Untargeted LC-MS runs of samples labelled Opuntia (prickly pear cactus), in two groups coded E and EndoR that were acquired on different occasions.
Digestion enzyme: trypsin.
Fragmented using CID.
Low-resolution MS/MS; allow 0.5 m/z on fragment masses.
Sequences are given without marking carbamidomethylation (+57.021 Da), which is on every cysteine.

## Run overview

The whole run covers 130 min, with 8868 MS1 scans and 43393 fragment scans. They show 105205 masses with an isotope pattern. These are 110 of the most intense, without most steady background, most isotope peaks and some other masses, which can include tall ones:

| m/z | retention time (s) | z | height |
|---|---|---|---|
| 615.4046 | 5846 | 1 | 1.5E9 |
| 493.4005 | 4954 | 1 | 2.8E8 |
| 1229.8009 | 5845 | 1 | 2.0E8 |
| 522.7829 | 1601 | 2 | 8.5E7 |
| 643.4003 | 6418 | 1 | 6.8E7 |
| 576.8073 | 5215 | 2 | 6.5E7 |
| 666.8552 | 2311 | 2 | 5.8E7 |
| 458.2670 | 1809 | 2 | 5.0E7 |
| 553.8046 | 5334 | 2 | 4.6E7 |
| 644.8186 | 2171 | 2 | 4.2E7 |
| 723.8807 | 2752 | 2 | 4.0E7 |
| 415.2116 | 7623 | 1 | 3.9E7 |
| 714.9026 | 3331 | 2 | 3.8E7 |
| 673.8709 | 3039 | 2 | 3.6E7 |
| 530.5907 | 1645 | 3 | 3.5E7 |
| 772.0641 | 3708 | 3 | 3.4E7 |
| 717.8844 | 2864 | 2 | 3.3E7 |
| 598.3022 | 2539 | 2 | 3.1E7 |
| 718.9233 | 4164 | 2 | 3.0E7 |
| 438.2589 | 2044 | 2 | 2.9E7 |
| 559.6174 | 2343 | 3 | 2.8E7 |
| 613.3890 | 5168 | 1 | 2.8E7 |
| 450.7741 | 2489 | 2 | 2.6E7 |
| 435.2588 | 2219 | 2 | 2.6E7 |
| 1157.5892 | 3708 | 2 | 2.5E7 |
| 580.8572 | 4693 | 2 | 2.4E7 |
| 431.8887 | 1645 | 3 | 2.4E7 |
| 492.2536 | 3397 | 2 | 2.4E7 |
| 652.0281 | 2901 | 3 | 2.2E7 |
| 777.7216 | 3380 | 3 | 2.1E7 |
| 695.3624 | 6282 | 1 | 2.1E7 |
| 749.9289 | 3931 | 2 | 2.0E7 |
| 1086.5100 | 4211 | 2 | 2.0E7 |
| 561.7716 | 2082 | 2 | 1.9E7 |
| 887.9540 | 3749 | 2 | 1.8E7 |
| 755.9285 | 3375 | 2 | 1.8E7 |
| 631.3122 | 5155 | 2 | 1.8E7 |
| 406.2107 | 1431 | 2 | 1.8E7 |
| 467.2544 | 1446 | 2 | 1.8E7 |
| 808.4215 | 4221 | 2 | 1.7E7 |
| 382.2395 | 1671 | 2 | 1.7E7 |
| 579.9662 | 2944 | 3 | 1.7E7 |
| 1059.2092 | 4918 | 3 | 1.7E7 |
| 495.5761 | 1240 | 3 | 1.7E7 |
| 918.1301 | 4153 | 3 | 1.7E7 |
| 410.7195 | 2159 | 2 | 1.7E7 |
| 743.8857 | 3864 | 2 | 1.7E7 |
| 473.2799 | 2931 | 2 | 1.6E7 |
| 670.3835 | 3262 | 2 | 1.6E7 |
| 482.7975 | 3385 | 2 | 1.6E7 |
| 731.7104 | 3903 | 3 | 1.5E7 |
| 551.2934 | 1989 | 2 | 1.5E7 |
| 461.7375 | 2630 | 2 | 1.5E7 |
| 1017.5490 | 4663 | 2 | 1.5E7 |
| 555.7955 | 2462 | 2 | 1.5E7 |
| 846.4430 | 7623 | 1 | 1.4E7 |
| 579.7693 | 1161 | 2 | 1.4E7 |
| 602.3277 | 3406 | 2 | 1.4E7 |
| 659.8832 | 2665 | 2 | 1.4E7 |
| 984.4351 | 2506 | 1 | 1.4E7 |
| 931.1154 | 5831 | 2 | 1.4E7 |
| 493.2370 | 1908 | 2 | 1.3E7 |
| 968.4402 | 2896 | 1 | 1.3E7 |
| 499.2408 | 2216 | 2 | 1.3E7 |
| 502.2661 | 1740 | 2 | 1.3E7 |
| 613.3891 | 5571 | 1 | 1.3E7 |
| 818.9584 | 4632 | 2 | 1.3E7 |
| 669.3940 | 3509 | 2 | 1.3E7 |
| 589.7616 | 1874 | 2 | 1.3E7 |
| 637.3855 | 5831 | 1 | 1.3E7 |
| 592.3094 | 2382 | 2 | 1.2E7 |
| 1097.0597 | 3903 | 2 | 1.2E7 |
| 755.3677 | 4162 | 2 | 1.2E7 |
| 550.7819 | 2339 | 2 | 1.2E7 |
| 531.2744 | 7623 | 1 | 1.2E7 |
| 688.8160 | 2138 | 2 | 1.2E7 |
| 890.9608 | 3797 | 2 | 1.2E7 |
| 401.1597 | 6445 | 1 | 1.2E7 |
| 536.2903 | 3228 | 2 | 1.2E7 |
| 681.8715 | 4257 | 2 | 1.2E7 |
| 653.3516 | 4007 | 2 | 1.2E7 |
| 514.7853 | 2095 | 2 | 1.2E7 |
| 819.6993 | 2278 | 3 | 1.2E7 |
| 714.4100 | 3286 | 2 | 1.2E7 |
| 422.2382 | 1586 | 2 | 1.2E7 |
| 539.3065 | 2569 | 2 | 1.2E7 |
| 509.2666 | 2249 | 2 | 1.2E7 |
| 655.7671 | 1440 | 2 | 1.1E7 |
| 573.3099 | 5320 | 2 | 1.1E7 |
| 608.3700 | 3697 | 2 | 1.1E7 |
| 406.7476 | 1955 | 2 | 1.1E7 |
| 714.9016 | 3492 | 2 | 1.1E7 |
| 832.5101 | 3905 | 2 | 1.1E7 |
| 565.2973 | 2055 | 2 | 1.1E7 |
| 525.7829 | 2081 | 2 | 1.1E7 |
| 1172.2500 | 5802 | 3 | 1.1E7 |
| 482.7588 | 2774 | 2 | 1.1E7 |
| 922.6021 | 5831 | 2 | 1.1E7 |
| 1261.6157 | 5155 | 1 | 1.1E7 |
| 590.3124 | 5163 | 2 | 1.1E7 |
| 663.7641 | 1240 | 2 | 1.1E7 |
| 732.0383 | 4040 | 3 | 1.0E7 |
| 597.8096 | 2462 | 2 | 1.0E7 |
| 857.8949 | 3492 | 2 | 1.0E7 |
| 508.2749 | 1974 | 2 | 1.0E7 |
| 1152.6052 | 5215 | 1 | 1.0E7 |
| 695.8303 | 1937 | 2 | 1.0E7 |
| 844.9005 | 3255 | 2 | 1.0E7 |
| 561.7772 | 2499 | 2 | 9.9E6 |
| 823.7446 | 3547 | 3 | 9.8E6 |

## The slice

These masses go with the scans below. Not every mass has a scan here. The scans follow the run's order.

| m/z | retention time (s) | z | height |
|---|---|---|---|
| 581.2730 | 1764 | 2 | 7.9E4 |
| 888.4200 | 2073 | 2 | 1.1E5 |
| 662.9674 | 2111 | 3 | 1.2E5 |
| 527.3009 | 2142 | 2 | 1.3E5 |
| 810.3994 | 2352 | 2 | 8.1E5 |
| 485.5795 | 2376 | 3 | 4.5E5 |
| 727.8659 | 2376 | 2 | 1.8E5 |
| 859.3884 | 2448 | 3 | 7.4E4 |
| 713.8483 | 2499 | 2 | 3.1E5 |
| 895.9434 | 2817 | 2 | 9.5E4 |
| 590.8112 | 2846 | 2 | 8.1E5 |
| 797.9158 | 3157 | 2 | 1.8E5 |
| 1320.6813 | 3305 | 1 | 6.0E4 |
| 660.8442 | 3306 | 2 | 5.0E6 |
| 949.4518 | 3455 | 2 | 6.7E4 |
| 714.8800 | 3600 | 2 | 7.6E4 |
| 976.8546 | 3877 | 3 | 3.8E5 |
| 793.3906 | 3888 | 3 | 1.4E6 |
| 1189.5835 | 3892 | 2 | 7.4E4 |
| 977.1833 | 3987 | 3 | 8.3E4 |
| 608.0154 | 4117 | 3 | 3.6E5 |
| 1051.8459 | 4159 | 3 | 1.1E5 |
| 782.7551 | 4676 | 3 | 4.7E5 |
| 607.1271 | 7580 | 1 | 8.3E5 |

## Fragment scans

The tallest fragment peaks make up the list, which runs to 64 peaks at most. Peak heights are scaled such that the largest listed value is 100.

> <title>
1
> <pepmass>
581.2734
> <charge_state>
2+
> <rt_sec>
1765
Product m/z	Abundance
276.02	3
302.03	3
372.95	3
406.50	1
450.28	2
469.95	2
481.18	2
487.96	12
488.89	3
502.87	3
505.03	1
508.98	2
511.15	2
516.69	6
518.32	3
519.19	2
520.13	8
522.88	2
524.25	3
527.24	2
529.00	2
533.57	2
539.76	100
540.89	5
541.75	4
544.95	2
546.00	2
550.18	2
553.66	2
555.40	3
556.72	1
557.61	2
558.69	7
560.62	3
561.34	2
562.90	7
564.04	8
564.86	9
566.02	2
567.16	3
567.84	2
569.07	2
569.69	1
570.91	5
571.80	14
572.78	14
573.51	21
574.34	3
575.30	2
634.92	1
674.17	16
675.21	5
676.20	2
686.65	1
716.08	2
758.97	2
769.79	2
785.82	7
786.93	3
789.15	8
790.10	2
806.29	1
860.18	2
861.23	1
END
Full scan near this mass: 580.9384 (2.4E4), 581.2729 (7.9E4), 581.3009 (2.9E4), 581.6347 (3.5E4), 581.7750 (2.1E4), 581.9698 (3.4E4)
Ion assignments: 276.02 (y2) | 302.03 (b3) | 372.95 (b4) | 469.95 (b5-H2O) | 487.96 (b5) | 488.89 (b5 isotope) | 674.17 (y6) | 675.21 (y6 isotope) | 789.15 (y7) | 790.10 (y7 isotope)
Leading candidate: DADADPTSLTR (confidence 95%)

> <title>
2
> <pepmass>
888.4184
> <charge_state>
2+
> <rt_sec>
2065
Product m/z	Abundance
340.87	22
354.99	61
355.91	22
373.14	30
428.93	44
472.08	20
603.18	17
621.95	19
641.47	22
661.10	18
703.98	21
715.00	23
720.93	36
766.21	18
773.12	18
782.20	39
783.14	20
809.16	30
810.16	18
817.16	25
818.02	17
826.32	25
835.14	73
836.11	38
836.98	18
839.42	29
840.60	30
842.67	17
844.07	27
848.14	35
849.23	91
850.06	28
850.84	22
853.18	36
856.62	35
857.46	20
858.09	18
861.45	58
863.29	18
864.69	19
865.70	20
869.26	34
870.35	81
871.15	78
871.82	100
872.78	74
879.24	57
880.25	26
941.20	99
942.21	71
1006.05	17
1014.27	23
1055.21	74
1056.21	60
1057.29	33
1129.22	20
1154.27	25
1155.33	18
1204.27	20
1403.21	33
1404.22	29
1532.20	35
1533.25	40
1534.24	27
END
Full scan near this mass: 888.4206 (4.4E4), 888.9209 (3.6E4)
Ion assignments: 373.14 (y3) | 472.08 (y4) | 621.95 (b5) | 703.98 (b6-NH3) | 715.00 (y7) | 720.93 (b6) | 817.16 (b7-H2O) | 835.14 (b7) | 836.11 (b7 isotope) | 844.07 (y8) | 879.24 (parent-H2O++) | 941.20 (y9) | 942.21 (y9 isotope) | 1055.21 (y10) | 1056.21 (y10 isotope) | 1154.27 (y11) | 1155.33 (y11 isotope) | 1403.21 (b13) | 1404.22 (b13 isotope) | 1532.20 (b14) | 1533.25 (b14 isotope)
Leading candidate: VNM(+15.99)TCVNPESGVVEPK (confidence 99%)

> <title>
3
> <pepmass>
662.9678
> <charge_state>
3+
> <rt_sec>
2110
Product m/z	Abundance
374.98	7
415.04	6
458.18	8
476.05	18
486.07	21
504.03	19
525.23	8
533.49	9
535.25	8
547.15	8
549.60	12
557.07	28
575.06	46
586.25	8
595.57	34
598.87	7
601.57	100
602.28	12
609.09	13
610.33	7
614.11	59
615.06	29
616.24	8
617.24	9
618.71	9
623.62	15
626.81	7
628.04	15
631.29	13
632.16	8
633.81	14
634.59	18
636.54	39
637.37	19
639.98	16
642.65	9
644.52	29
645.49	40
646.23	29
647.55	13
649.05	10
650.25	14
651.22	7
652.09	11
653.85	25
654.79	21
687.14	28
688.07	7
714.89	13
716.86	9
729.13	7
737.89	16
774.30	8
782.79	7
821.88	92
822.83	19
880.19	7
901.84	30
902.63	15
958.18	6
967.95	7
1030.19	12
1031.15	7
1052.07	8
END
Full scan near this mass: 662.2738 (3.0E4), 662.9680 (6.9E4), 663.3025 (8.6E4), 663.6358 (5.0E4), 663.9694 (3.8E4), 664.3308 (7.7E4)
Ion assignments: 601.57 (y15+++) | 614.11 (y5) | 615.06 (y5 isotope) | 636.54 (y10++) | 737.89 (y12++) | 821.88 (y14++) | 901.84 (y15++)
Leading candidate: SPCPASDNKDWDPEIQK (confidence 99%)

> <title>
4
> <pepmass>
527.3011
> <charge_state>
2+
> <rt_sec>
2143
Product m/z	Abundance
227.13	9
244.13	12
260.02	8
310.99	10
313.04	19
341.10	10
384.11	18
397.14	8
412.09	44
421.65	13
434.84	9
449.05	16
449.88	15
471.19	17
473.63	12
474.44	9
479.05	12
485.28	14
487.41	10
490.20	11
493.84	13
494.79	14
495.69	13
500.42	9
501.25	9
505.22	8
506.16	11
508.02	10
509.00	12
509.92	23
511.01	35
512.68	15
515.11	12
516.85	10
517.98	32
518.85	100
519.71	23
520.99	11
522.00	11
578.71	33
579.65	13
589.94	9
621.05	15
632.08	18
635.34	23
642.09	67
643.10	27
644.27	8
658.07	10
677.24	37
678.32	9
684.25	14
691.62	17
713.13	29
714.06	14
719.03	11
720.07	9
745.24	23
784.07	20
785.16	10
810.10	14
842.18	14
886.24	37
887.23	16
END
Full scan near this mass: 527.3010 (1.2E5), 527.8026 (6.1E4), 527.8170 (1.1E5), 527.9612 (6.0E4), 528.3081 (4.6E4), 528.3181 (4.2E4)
Ion assignments: 244.13 (y2) | 313.04 (a4) | 341.10 (b4) | 412.09 (b5) | 509.00 (b6) | 517.98 (parent-H2O++) | 642.09 (y6) | 643.10 (y6 isotope) | 713.13 (y7) | 714.06 (y7 isotope) | 784.07 (y8) | 785.16 (y8 isotope) | 810.10 (b9)
Leading candidate: VGLAAPSDVPK (confidence 99%)

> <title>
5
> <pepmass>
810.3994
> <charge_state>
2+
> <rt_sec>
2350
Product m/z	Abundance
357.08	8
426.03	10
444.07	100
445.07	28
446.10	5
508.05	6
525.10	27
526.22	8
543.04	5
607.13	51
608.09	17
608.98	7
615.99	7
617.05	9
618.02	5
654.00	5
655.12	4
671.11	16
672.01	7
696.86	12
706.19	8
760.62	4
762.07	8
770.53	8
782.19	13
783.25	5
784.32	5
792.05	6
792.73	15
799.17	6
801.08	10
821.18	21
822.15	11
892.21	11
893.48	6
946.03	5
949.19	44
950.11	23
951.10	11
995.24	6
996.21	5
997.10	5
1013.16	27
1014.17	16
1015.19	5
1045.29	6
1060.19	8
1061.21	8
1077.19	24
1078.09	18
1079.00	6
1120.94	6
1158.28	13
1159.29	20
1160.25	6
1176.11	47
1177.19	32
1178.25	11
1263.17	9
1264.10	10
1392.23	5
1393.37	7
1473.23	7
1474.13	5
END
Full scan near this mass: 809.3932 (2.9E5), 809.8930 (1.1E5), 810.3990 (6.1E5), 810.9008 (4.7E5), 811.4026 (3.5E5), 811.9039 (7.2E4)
Ion assignments: 357.08 (b3) | 426.03 (b4-H2O or y4-H2O) | 444.07 (y4 or b4) | 525.10 (b5-H2O) | 526.22 (b5-H2O isotope) | 543.04 (b5) | 607.13 (y5) | 608.09 (y5 isotope) | 654.00 (b6-NH3) | 671.11 (b6) | 672.01 (b6 isotope) | 696.86 (y13++) | 706.19 (y6) | 782.19 (b8-NH3) | 783.25 (b8-NH3 isotope) | 799.17 (b8) | 801.08 (parent-H2O++) | 821.18 (y7) | 822.15 (y7 isotope) | 892.21 (y8) | 949.19 (y9) | 950.11 (y9 isotope) | 995.24 (b10-H2O) | 1013.16 (b10) | 1014.17 (b10 isotope) | 1060.19 (y10-NH3) | 1077.19 (y10) | 1078.09 (y10 isotope) | 1158.28 (b11-H2O or y11-H2O) | 1159.29 (b11-NH3 or y11-NH3) | 1176.11 (y11 or b11) | 1263.17 (y12)
Leading candidate: NIESVQGADVYPAEK (confidence 99%)

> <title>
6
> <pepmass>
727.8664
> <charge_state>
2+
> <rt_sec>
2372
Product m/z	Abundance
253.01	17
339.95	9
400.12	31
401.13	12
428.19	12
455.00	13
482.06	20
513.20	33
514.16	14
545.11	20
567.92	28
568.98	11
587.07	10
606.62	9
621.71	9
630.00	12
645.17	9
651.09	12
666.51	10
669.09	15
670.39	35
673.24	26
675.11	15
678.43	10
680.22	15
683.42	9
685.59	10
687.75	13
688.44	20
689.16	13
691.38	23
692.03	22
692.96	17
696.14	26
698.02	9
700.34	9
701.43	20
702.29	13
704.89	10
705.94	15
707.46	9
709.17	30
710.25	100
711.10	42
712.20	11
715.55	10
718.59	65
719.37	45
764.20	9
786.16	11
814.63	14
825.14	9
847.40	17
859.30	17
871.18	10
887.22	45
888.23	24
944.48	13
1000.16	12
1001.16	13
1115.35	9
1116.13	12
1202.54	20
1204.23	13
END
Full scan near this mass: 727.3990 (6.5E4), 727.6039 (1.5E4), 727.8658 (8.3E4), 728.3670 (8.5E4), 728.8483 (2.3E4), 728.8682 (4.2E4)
Ion assignments: 253.01 (b2) | 339.95 (b3) | 455.00 (b4) | 545.11 (y4) | 651.09 (b6-H2O) | 669.09 (b6) | 670.39 (y11++) | 673.24 (y5) | 718.59 (parent-H2O++) | 764.20 (b7-H2O) | 786.16 (y6) | 887.22 (y7) | 888.23 (y7 isotope) | 1115.35 (y9) | 1202.54 (y10)
Leading candidate: DHSDITLQELQR (confidence 99%)

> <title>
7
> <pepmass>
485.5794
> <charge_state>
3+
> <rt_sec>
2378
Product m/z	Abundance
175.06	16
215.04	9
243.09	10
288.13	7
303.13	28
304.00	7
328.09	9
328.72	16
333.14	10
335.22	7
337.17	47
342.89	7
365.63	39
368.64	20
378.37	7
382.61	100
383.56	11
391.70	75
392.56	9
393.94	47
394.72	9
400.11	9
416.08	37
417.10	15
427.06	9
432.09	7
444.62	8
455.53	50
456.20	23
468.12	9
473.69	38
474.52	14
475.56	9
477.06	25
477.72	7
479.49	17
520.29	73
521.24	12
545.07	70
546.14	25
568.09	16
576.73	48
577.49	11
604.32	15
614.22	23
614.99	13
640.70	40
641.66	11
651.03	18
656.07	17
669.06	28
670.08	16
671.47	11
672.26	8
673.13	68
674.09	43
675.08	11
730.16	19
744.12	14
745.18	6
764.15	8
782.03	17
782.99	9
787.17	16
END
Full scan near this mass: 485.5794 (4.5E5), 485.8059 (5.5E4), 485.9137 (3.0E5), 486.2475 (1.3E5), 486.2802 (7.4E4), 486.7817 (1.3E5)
Same neutral mass as scan 6, at another charge and at about the same time. The peaks in common include that scan's b6, y4 and y5.
Ion assignments: 175.06 (y1) | 335.22 (b6++) | 337.17 (y5++) | 382.61 (b7-H2O++) | 391.70 (b7++) | 393.94 (y6++) | 416.08 (y3) | 444.62 (y7++) | 455.53 (b8++) | 479.49 (parent-H2O+++) | 520.29 (b9++) | 545.07 (y4) | 546.14 (y4 isotope) | 576.73 (b10++) | 640.70 (b11++) | 651.03 (b6-H2O) | 669.06 (b6) | 673.13 (y5) | 764.15 (b7-H2O)
Leading candidate: DHSDITLQELQR (confidence 99%)

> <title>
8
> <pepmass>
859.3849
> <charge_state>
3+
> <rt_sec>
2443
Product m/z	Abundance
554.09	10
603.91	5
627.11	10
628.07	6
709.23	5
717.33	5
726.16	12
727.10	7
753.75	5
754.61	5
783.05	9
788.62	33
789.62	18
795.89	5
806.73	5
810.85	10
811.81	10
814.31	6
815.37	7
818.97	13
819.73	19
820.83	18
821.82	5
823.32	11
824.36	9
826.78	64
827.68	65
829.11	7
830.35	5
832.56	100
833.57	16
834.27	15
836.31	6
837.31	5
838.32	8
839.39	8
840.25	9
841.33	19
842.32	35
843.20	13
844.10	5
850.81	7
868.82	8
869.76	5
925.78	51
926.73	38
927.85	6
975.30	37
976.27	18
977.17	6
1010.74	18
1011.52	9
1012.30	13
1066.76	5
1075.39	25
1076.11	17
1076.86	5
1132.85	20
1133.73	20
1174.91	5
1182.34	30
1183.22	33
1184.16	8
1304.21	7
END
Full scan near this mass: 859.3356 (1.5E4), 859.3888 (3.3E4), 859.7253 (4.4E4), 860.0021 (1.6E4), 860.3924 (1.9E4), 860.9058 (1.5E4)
Ion assignments: 603.91 (y10++) | 753.75 (y13++) | 823.32 (b8-NH3) | 868.82 (y15++) | 925.78 (y16++) | 975.30 (y17++) | 1010.74 (y18++) | 1075.39 (y19++) | 1132.85 (y20++) | 1182.34 (y21++)
Leading candidate: LVVDEAVNDDNSVVSM(+15.99)HPDTM(+15.99)EK (confidence 99%)

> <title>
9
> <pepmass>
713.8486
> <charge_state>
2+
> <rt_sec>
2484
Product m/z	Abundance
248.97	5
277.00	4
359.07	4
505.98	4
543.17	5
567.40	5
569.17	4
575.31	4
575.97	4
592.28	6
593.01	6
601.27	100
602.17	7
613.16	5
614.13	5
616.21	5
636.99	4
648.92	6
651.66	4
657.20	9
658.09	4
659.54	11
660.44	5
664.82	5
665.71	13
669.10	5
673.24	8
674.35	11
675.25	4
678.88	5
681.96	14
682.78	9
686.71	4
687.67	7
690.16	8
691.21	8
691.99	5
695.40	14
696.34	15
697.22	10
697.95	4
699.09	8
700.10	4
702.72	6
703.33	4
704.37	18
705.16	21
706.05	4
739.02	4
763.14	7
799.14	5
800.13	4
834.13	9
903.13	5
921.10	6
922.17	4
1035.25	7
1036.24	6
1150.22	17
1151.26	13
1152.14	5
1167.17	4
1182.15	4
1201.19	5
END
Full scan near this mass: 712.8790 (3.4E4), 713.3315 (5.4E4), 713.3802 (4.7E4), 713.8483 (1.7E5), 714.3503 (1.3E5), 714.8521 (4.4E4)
Ion assignments: 248.97 (a2) | 277.00 (b2) | 505.98 (b4) | 575.97 (b5-NH3) | 593.01 (b5) | 616.21 (y5) | 657.20 (y11++) | 763.14 (y6) | 834.13 (y7) | 1035.25 (y9) | 1150.22 (y10 or b10-NH3)
Leading candidate: LYDNSAM(+15.99)ENLLK (confidence 99%)

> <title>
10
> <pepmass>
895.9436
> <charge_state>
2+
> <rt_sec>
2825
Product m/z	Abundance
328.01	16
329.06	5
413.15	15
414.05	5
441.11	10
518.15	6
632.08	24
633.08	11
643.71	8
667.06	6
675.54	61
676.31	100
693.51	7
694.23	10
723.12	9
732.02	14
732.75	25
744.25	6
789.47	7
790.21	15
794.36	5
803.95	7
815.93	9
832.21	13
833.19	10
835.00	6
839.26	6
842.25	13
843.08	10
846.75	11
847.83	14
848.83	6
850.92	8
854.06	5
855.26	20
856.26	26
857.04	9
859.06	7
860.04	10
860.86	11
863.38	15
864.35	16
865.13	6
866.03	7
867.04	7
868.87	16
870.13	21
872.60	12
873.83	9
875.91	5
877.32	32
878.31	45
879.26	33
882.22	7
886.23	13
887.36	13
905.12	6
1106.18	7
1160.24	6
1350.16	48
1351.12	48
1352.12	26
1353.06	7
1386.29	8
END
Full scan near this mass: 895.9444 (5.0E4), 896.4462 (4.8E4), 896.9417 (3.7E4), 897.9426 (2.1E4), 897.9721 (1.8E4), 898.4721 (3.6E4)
Ion assignments: 328.01 (b3) | 413.15 (a4 or y4-H2O) | 441.11 (b4) | 518.15 (y5) | 632.08 (y6) | 633.08 (y6 isotope) | 675.54 (y12++) | 744.25 (a7) | 839.26 (y15++) | 886.23 (b8) | 905.12 (y8) | 1106.18 (y10) | 1350.16 (y12) | 1351.12 (y12 isotope)
Leading candidate: LVDIPM(+15.99)SNCINSGINK (confidence 95%)

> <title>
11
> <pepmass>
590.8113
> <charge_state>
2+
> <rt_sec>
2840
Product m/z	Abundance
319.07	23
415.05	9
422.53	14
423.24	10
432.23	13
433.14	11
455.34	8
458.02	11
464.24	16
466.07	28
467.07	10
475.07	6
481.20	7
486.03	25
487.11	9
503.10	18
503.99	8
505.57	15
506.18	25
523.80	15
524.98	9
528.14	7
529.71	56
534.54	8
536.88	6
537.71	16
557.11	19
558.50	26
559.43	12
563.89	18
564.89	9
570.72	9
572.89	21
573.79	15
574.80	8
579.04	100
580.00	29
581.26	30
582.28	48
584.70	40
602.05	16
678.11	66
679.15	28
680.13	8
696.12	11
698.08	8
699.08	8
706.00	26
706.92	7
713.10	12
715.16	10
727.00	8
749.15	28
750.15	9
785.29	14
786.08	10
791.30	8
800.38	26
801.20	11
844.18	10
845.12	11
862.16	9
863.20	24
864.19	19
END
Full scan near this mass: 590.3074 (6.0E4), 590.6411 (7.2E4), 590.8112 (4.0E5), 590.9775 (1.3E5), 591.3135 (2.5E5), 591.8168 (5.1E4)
Ion assignments: 319.07 (y3) | 415.05 (b4-NH3) | 466.07 (y4) | 467.07 (y4 isotope) | 475.07 (a5) | 486.03 (b5-NH3) | 487.11 (b5-NH3 isotope) | 503.10 (b5) | 505.57 (y9++) | 579.04 (y5) | 580.00 (y5 isotope) | 602.05 (b6) | 678.11 (y6) | 679.15 (y6 isotope) | 715.16 (b7) | 749.15 (y7) | 750.15 (y7 isotope) | 844.18 (b8-H2O) | 862.16 (b8) | 863.20 (y8)
Leading candidate: LGFNAVIM(+15.99)GSR (confidence 99%)

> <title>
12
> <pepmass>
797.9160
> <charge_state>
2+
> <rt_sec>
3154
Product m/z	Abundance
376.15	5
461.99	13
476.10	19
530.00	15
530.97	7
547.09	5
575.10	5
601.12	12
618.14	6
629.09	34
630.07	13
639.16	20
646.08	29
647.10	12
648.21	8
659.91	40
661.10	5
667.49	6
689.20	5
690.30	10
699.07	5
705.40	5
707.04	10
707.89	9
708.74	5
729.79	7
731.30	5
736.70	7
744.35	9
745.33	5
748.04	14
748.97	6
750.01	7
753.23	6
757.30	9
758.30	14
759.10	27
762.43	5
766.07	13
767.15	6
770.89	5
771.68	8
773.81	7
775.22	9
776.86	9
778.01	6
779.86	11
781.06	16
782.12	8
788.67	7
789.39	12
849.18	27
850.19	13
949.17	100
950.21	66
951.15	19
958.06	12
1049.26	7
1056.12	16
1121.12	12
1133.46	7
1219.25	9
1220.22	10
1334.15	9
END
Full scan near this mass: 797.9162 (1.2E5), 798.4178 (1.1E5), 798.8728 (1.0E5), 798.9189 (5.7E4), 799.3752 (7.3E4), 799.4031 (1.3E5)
Ion assignments: 376.15 (b3) | 461.99 (y4) | 530.00 (b5-NH3) | 547.09 (b5) | 575.10 (y5) | 618.14 (a6) | 629.09 (b6-NH3) | 630.07 (b6-NH3 isotope) | 646.08 (b6) | 647.10 (b6 isotope) | 659.91 (y12++) | 689.20 (y6) | 788.67 (parent-H2O++) | 949.17 (y8) | 950.21 (y8 isotope) | 1133.46 (b10) | 1219.25 (y11)
Leading candidate: IYVGNVPYNISAER (confidence 99%)

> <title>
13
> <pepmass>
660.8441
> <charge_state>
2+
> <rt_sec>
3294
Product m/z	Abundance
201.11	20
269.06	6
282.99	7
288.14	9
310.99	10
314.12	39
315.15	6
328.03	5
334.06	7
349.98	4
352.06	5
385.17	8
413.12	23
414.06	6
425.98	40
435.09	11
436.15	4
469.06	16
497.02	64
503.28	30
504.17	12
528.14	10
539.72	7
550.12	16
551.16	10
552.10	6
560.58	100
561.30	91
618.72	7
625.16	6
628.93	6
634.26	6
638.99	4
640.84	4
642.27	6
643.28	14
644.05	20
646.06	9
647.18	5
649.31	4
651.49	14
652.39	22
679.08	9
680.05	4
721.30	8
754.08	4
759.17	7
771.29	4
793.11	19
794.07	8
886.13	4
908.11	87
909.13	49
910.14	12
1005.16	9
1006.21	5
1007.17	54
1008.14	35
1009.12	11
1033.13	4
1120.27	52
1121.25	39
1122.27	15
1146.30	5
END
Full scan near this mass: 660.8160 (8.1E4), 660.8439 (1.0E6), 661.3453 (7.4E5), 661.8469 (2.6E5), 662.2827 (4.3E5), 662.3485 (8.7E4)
Ion assignments: 201.11 (b2) | 288.14 (y2) | 314.12 (b3) | 385.17 (a4) | 413.12 (b4) | 414.06 (b4 isotope) | 435.09 (y3) | 436.15 (y3 isotope) | 528.14 (b5) | 550.12 (y4) | 560.58 (y9++) | 625.16 (b6-NH3) | 642.27 (b6) | 651.49 (parent-H2O++) | 679.08 (y5) | 680.05 (y5 isotope) | 754.08 (b7-NH3) | 771.29 (b7) | 793.11 (y6) | 794.07 (y6 isotope) | 886.13 (b8) | 908.11 (y7) | 909.13 (y7 isotope) | 1007.17 (y8) | 1008.14 (y8 isotope) | 1033.13 (b9) | 1120.27 (y9) | 1121.25 (y9 isotope) | 1146.30 (b10)
Leading candidate: TVLVDNEDFLR (confidence 99%)

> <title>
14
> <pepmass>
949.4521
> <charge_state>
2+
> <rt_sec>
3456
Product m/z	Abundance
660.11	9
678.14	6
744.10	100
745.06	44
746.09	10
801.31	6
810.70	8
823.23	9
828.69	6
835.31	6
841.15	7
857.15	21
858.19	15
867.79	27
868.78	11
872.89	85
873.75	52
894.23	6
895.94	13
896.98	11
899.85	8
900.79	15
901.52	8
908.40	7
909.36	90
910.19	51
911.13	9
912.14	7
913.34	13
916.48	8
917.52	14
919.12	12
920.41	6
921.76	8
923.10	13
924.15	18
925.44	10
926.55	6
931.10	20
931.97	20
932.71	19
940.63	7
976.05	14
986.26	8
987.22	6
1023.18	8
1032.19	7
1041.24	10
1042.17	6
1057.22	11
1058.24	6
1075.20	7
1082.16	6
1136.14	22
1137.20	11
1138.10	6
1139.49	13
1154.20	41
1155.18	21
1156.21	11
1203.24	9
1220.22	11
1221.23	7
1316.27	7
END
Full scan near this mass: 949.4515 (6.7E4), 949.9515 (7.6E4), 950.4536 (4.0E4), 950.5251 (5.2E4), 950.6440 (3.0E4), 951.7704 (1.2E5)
Ion assignments: 660.11 (b7-H2O or y12++) | 678.14 (b7) | 744.10 (y7) | 745.06 (y7 isotope) | 823.23 (b8-H2O) | 841.15 (b8) | 857.15 (y8) | 894.23 (b9-H2O) | 986.26 (y9) | 987.22 (y9 isotope) | 1023.18 (b10-H2O) | 1041.24 (b10) | 1042.17 (b10 isotope) | 1057.22 (y10) | 1058.24 (y10 isotope) | 1136.14 (b11-H2O) | 1137.20 (b11-H2O isotope) | 1154.20 (b11) | 1155.18 (b11 isotope) | 1220.22 (y11) | 1221.23 (y11 isotope)
Leading candidate: GGTFTDVYAEIPGQTEGR (confidence 90%)

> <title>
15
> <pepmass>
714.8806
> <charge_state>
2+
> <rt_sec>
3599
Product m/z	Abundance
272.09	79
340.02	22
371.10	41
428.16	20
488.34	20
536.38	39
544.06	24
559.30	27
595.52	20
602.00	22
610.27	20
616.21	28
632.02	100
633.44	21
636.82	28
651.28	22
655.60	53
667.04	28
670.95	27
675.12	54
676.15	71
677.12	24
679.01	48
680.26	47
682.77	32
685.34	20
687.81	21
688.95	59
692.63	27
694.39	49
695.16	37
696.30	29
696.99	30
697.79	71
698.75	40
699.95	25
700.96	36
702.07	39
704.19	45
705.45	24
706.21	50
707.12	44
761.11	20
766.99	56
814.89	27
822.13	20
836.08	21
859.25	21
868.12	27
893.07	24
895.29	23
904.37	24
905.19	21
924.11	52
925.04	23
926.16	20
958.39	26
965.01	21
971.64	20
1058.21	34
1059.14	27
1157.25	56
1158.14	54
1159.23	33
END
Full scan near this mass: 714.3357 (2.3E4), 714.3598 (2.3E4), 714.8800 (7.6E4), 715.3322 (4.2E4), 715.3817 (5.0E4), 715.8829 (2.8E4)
Ion assignments: 272.09 (y2) | 340.02 (b3-H2O) | 371.10 (y3) | 428.16 (y4) | 536.38 (y10++) | 700.96 (b6) | 705.45 (parent-H2O++) | 859.25 (y8) | 958.39 (y9) | 1058.21 (b10) | 1059.14 (b10 isotope) | 1157.25 (b11)
Leading candidate: DIELVMTQAGVPR (confidence 99%)

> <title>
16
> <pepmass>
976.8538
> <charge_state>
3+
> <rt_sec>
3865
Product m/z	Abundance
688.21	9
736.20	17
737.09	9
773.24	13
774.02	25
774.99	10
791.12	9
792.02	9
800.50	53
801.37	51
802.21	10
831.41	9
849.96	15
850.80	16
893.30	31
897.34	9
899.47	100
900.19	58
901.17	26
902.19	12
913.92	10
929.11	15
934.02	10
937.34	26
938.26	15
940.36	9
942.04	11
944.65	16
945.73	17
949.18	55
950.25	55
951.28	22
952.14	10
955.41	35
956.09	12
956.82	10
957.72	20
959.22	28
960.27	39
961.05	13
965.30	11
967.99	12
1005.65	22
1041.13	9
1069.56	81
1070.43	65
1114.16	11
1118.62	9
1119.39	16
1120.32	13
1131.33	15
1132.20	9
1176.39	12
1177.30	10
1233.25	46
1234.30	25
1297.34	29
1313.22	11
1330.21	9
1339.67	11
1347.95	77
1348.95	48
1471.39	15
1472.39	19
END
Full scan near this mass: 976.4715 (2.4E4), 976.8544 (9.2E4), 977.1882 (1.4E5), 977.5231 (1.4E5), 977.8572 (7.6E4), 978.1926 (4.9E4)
Ion assignments: 688.21 (y6 or y13++) | 773.24 (b7-H2O) | 800.50 (y15++) | 831.41 (b8-NH3) | 849.96 (y16++) | 899.47 (y17++) | 949.18 (y18++) | 1005.65 (y19++) | 1041.13 (y20++) | 1069.56 (y21++) | 1119.39 (y22++) | 1176.39 (y23++) | 1233.25 (y24++) | 1297.34 (y25++) | 1313.22 (b26++) | 1347.95 (y26++)
Leading candidate: SM(+15.99)TQNNVGALVVVKPGEQTSIAGIITER (confidence 98%)

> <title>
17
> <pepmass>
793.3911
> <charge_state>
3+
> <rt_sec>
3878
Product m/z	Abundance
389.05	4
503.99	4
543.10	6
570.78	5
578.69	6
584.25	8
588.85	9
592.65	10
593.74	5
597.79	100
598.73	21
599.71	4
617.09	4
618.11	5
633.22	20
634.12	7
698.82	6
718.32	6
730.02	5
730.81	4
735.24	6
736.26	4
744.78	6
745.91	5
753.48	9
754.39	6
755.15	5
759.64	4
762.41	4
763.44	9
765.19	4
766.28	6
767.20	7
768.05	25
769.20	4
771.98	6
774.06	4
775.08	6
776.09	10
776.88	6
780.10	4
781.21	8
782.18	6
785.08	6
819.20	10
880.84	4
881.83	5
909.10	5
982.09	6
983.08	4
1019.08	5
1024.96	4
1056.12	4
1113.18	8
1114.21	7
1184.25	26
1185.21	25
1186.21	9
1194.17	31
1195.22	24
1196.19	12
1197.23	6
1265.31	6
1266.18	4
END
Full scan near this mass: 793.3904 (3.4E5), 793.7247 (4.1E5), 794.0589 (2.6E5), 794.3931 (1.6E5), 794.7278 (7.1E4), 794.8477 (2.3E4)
Ion assignments: 389.05 (y3) | 503.99 (y4) | 584.25 (b10-NH3++ or b10-H2O++) | 588.85 (y10-H2O++ or y10-NH3++) | 592.65 (b10++) | 597.79 (y10++) | 617.09 (y5) | 618.11 (b5) | 633.22 (y11++) | 735.24 (y13++) | 780.10 (b13++) | 781.21 (b6) | 819.20 (y7) | 909.10 (b7) | 982.09 (y8) | 983.08 (y8 isotope) | 1113.18 (b9) | 1114.21 (b9 isotope) | 1184.25 (b10) | 1194.17 (y10) | 1195.22 (y10 isotope) | 1265.31 (y11) | 1266.18 (y11 isotope)
Leading candidate: IKDNFYQGFAPDYTTIDLEK (confidence 99%)

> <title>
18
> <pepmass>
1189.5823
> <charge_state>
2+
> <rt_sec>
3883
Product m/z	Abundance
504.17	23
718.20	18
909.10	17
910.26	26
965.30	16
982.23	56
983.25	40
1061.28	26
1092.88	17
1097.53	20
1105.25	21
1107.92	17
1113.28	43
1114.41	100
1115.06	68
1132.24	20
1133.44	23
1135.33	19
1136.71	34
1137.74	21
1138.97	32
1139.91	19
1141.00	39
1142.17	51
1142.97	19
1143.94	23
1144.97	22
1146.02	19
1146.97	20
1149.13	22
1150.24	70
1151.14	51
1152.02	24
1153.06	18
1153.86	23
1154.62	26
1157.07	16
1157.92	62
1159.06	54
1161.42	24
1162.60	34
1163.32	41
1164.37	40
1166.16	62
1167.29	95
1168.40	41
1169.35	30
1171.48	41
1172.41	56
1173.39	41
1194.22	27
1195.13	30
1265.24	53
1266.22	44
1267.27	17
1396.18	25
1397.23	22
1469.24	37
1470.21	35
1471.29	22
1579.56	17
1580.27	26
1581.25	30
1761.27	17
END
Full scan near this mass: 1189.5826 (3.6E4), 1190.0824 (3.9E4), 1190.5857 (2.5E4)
Same neutral mass as scan 17, in a different charge state and at about the same time. The peaks in common include that scan's b7, b9, y4, y8, y10 and y11.
Ion assignments: 504.17 (y4) | 718.20 (y6) | 909.10 (b7) | 965.30 (y8-NH3) | 982.23 (y8) | 983.25 (y8 isotope) | 1097.53 (y9) | 1113.28 (b9) | 1194.22 (y10) | 1265.24 (y11) | 1266.22 (y11 isotope) | 1396.18 (b12) | 1397.23 (b12 isotope) | 1469.24 (y13) | 1470.21 (y13 isotope) | 1579.56 (y14-H2O)
Leading candidate: IKDNFYQGFAPDYTTIDLEK (confidence 90%)

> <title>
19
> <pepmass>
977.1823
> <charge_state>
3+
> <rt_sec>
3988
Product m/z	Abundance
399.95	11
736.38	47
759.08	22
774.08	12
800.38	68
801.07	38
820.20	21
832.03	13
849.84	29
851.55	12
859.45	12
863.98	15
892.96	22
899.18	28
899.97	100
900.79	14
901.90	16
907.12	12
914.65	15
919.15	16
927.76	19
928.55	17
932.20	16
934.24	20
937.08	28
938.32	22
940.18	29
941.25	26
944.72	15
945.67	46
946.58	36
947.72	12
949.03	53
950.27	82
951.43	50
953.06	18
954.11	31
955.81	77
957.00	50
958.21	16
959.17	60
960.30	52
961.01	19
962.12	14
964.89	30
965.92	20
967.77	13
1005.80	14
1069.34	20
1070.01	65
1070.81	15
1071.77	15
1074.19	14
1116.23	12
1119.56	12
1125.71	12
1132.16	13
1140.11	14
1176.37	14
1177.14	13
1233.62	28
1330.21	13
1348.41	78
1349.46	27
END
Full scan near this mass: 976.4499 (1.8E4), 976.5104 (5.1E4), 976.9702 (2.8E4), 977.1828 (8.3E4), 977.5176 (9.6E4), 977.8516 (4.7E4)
Ion assignments: 736.38 (y14++) | 800.38 (y15++) | 849.84 (y16++) | 899.97 (y17++) | 949.03 (y18++) | 1005.80 (y19++) | 1070.01 (y21++) | 1119.56 (y22++) | 1176.37 (y23++) | 1233.62 (y24++) | 1348.41 (y26++)
Leading candidate: SM(+15.99)TQN(+0.98)NVGALVVVKPGEQTSIAGIITER (confidence 40%); SM(+15.99)TQNN(+0.98)VGALVVVKPGEQTSIAGIITER (confidence 35%)
Same sequence; the site is what is uncertain.

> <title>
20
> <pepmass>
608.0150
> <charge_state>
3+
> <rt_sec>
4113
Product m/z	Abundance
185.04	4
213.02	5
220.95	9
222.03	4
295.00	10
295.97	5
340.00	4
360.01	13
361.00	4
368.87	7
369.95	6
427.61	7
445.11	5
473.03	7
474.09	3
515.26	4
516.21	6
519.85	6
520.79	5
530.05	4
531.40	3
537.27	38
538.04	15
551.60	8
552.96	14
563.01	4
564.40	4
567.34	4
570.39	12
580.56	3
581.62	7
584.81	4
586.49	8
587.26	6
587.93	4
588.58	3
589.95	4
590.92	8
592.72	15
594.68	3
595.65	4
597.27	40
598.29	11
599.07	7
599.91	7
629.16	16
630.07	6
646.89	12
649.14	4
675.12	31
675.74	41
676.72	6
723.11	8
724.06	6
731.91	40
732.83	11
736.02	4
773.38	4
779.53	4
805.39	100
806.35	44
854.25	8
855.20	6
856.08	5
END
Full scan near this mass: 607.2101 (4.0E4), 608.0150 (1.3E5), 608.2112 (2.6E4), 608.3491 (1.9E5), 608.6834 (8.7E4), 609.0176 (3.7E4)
Ion assignments: 185.04 (a2) | 213.02 (b2) | 360.01 (b3) | 361.00 (b3 isotope) | 473.03 (b4) | 515.26 (y4) | 530.05 (b5) | 537.27 (y14+++) | 552.96 (b15+++) | 570.39 (y15+++) | 597.27 (y10++) | 629.16 (b6) | 630.07 (b6 isotope) | 646.89 (y11++) | 675.74 (y12++) | 723.11 (y13-H2O++ or y13-NH3++) | 731.91 (y13++) | 805.39 (y14++) | 854.25 (y7)
Leading candidate: LVM(+15.99)LGVPNKPLELHVF (confidence 99%)

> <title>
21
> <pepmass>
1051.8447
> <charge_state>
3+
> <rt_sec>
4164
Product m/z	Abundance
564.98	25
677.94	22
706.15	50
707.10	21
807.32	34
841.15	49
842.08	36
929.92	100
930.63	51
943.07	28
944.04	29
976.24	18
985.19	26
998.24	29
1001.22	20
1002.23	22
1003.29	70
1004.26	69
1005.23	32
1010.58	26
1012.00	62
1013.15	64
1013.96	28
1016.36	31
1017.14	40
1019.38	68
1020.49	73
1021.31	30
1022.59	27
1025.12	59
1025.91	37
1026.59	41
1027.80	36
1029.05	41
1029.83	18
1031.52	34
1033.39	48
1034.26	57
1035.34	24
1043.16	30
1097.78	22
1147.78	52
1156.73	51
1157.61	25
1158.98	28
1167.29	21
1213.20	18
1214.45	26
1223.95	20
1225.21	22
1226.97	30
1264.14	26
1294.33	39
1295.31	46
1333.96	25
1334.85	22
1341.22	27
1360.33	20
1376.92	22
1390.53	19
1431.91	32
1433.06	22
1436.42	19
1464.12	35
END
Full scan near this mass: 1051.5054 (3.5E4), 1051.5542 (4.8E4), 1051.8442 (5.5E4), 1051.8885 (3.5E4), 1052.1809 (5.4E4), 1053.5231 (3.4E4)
Ion assignments: no assignments
Leading candidate: unknown

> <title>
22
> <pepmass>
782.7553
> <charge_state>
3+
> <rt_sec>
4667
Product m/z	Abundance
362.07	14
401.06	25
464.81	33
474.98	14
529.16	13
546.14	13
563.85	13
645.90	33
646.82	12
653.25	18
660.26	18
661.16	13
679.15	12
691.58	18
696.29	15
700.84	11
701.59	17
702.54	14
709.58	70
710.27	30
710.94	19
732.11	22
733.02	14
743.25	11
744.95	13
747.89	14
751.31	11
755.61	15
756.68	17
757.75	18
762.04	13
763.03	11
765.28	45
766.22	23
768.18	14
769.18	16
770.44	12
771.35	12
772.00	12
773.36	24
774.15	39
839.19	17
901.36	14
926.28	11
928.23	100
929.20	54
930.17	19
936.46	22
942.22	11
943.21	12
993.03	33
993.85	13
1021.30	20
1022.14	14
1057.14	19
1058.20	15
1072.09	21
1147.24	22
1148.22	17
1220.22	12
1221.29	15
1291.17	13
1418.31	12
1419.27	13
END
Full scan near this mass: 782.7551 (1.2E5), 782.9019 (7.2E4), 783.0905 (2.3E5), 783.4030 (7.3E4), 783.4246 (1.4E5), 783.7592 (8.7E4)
Ion assignments: 362.07 (y4) | 464.81 (y9++) | 474.98 (y5) | 546.14 (y6) | 563.85 (b10++) | 700.84 (b12-H2O++) | 709.58 (b12++) | 732.11 (y7) | 928.23 (y9) | 929.20 (y9 isotope) | 936.46 (b16++) | 942.22 (b8) | 993.03 (b17++) | 1021.30 (b18++) | 1072.09 (b19++) | 1220.22 (y11)
Leading candidate: VKDWTNVVIAYEPVWAIGTGK (confidence 95%)

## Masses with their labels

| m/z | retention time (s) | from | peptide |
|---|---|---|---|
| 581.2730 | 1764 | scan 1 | DADADPTSLTR |
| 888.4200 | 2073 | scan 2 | VNM(+15.99)TCVNPESGVVEPK |
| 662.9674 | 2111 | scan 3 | SPCPASDNKDWDPEIQK |
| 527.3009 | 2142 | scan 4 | VGLAAPSDVPK |
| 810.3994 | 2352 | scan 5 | NIESVQGADVYPAEK |
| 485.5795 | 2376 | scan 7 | DHSDITLQELQR |
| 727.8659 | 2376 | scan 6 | DHSDITLQELQR |
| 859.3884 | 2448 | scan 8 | LVVDEAVNDDNSVVSM(+15.99)HPDTM(+15.99)EK |
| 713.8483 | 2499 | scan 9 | LYDNSAM(+15.99)ENLLK |
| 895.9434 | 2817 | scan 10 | LVDIPM(+15.99)SNCINSGINK |
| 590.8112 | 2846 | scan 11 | LGFNAVIM(+15.99)GSR |
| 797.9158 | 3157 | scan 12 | IYVGNVPYNISAER |
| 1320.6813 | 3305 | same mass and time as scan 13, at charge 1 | TVLVDNEDFLR |
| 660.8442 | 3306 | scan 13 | TVLVDNEDFLR |
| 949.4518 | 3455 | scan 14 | GGTFTDVYAEIPGQTEGR |
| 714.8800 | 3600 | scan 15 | DIELVMTQAGVPR |
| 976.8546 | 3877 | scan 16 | SM(+15.99)TQNNVGALVVVKPGEQTSIAGIITER |
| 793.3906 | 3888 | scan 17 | IKDNFYQGFAPDYTTIDLEK |
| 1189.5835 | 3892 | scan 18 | IKDNFYQGFAPDYTTIDLEK |
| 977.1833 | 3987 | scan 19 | SM(+15.99)TQN(+0.98)NVGALVVVKPGEQTSIAGIITER (only a guess) |
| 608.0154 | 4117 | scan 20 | LVM(+15.99)LGVPNKPLELHVF |
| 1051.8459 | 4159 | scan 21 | unknown |
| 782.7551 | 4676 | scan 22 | VKDWTNVVIAYEPVWAIGTGK |
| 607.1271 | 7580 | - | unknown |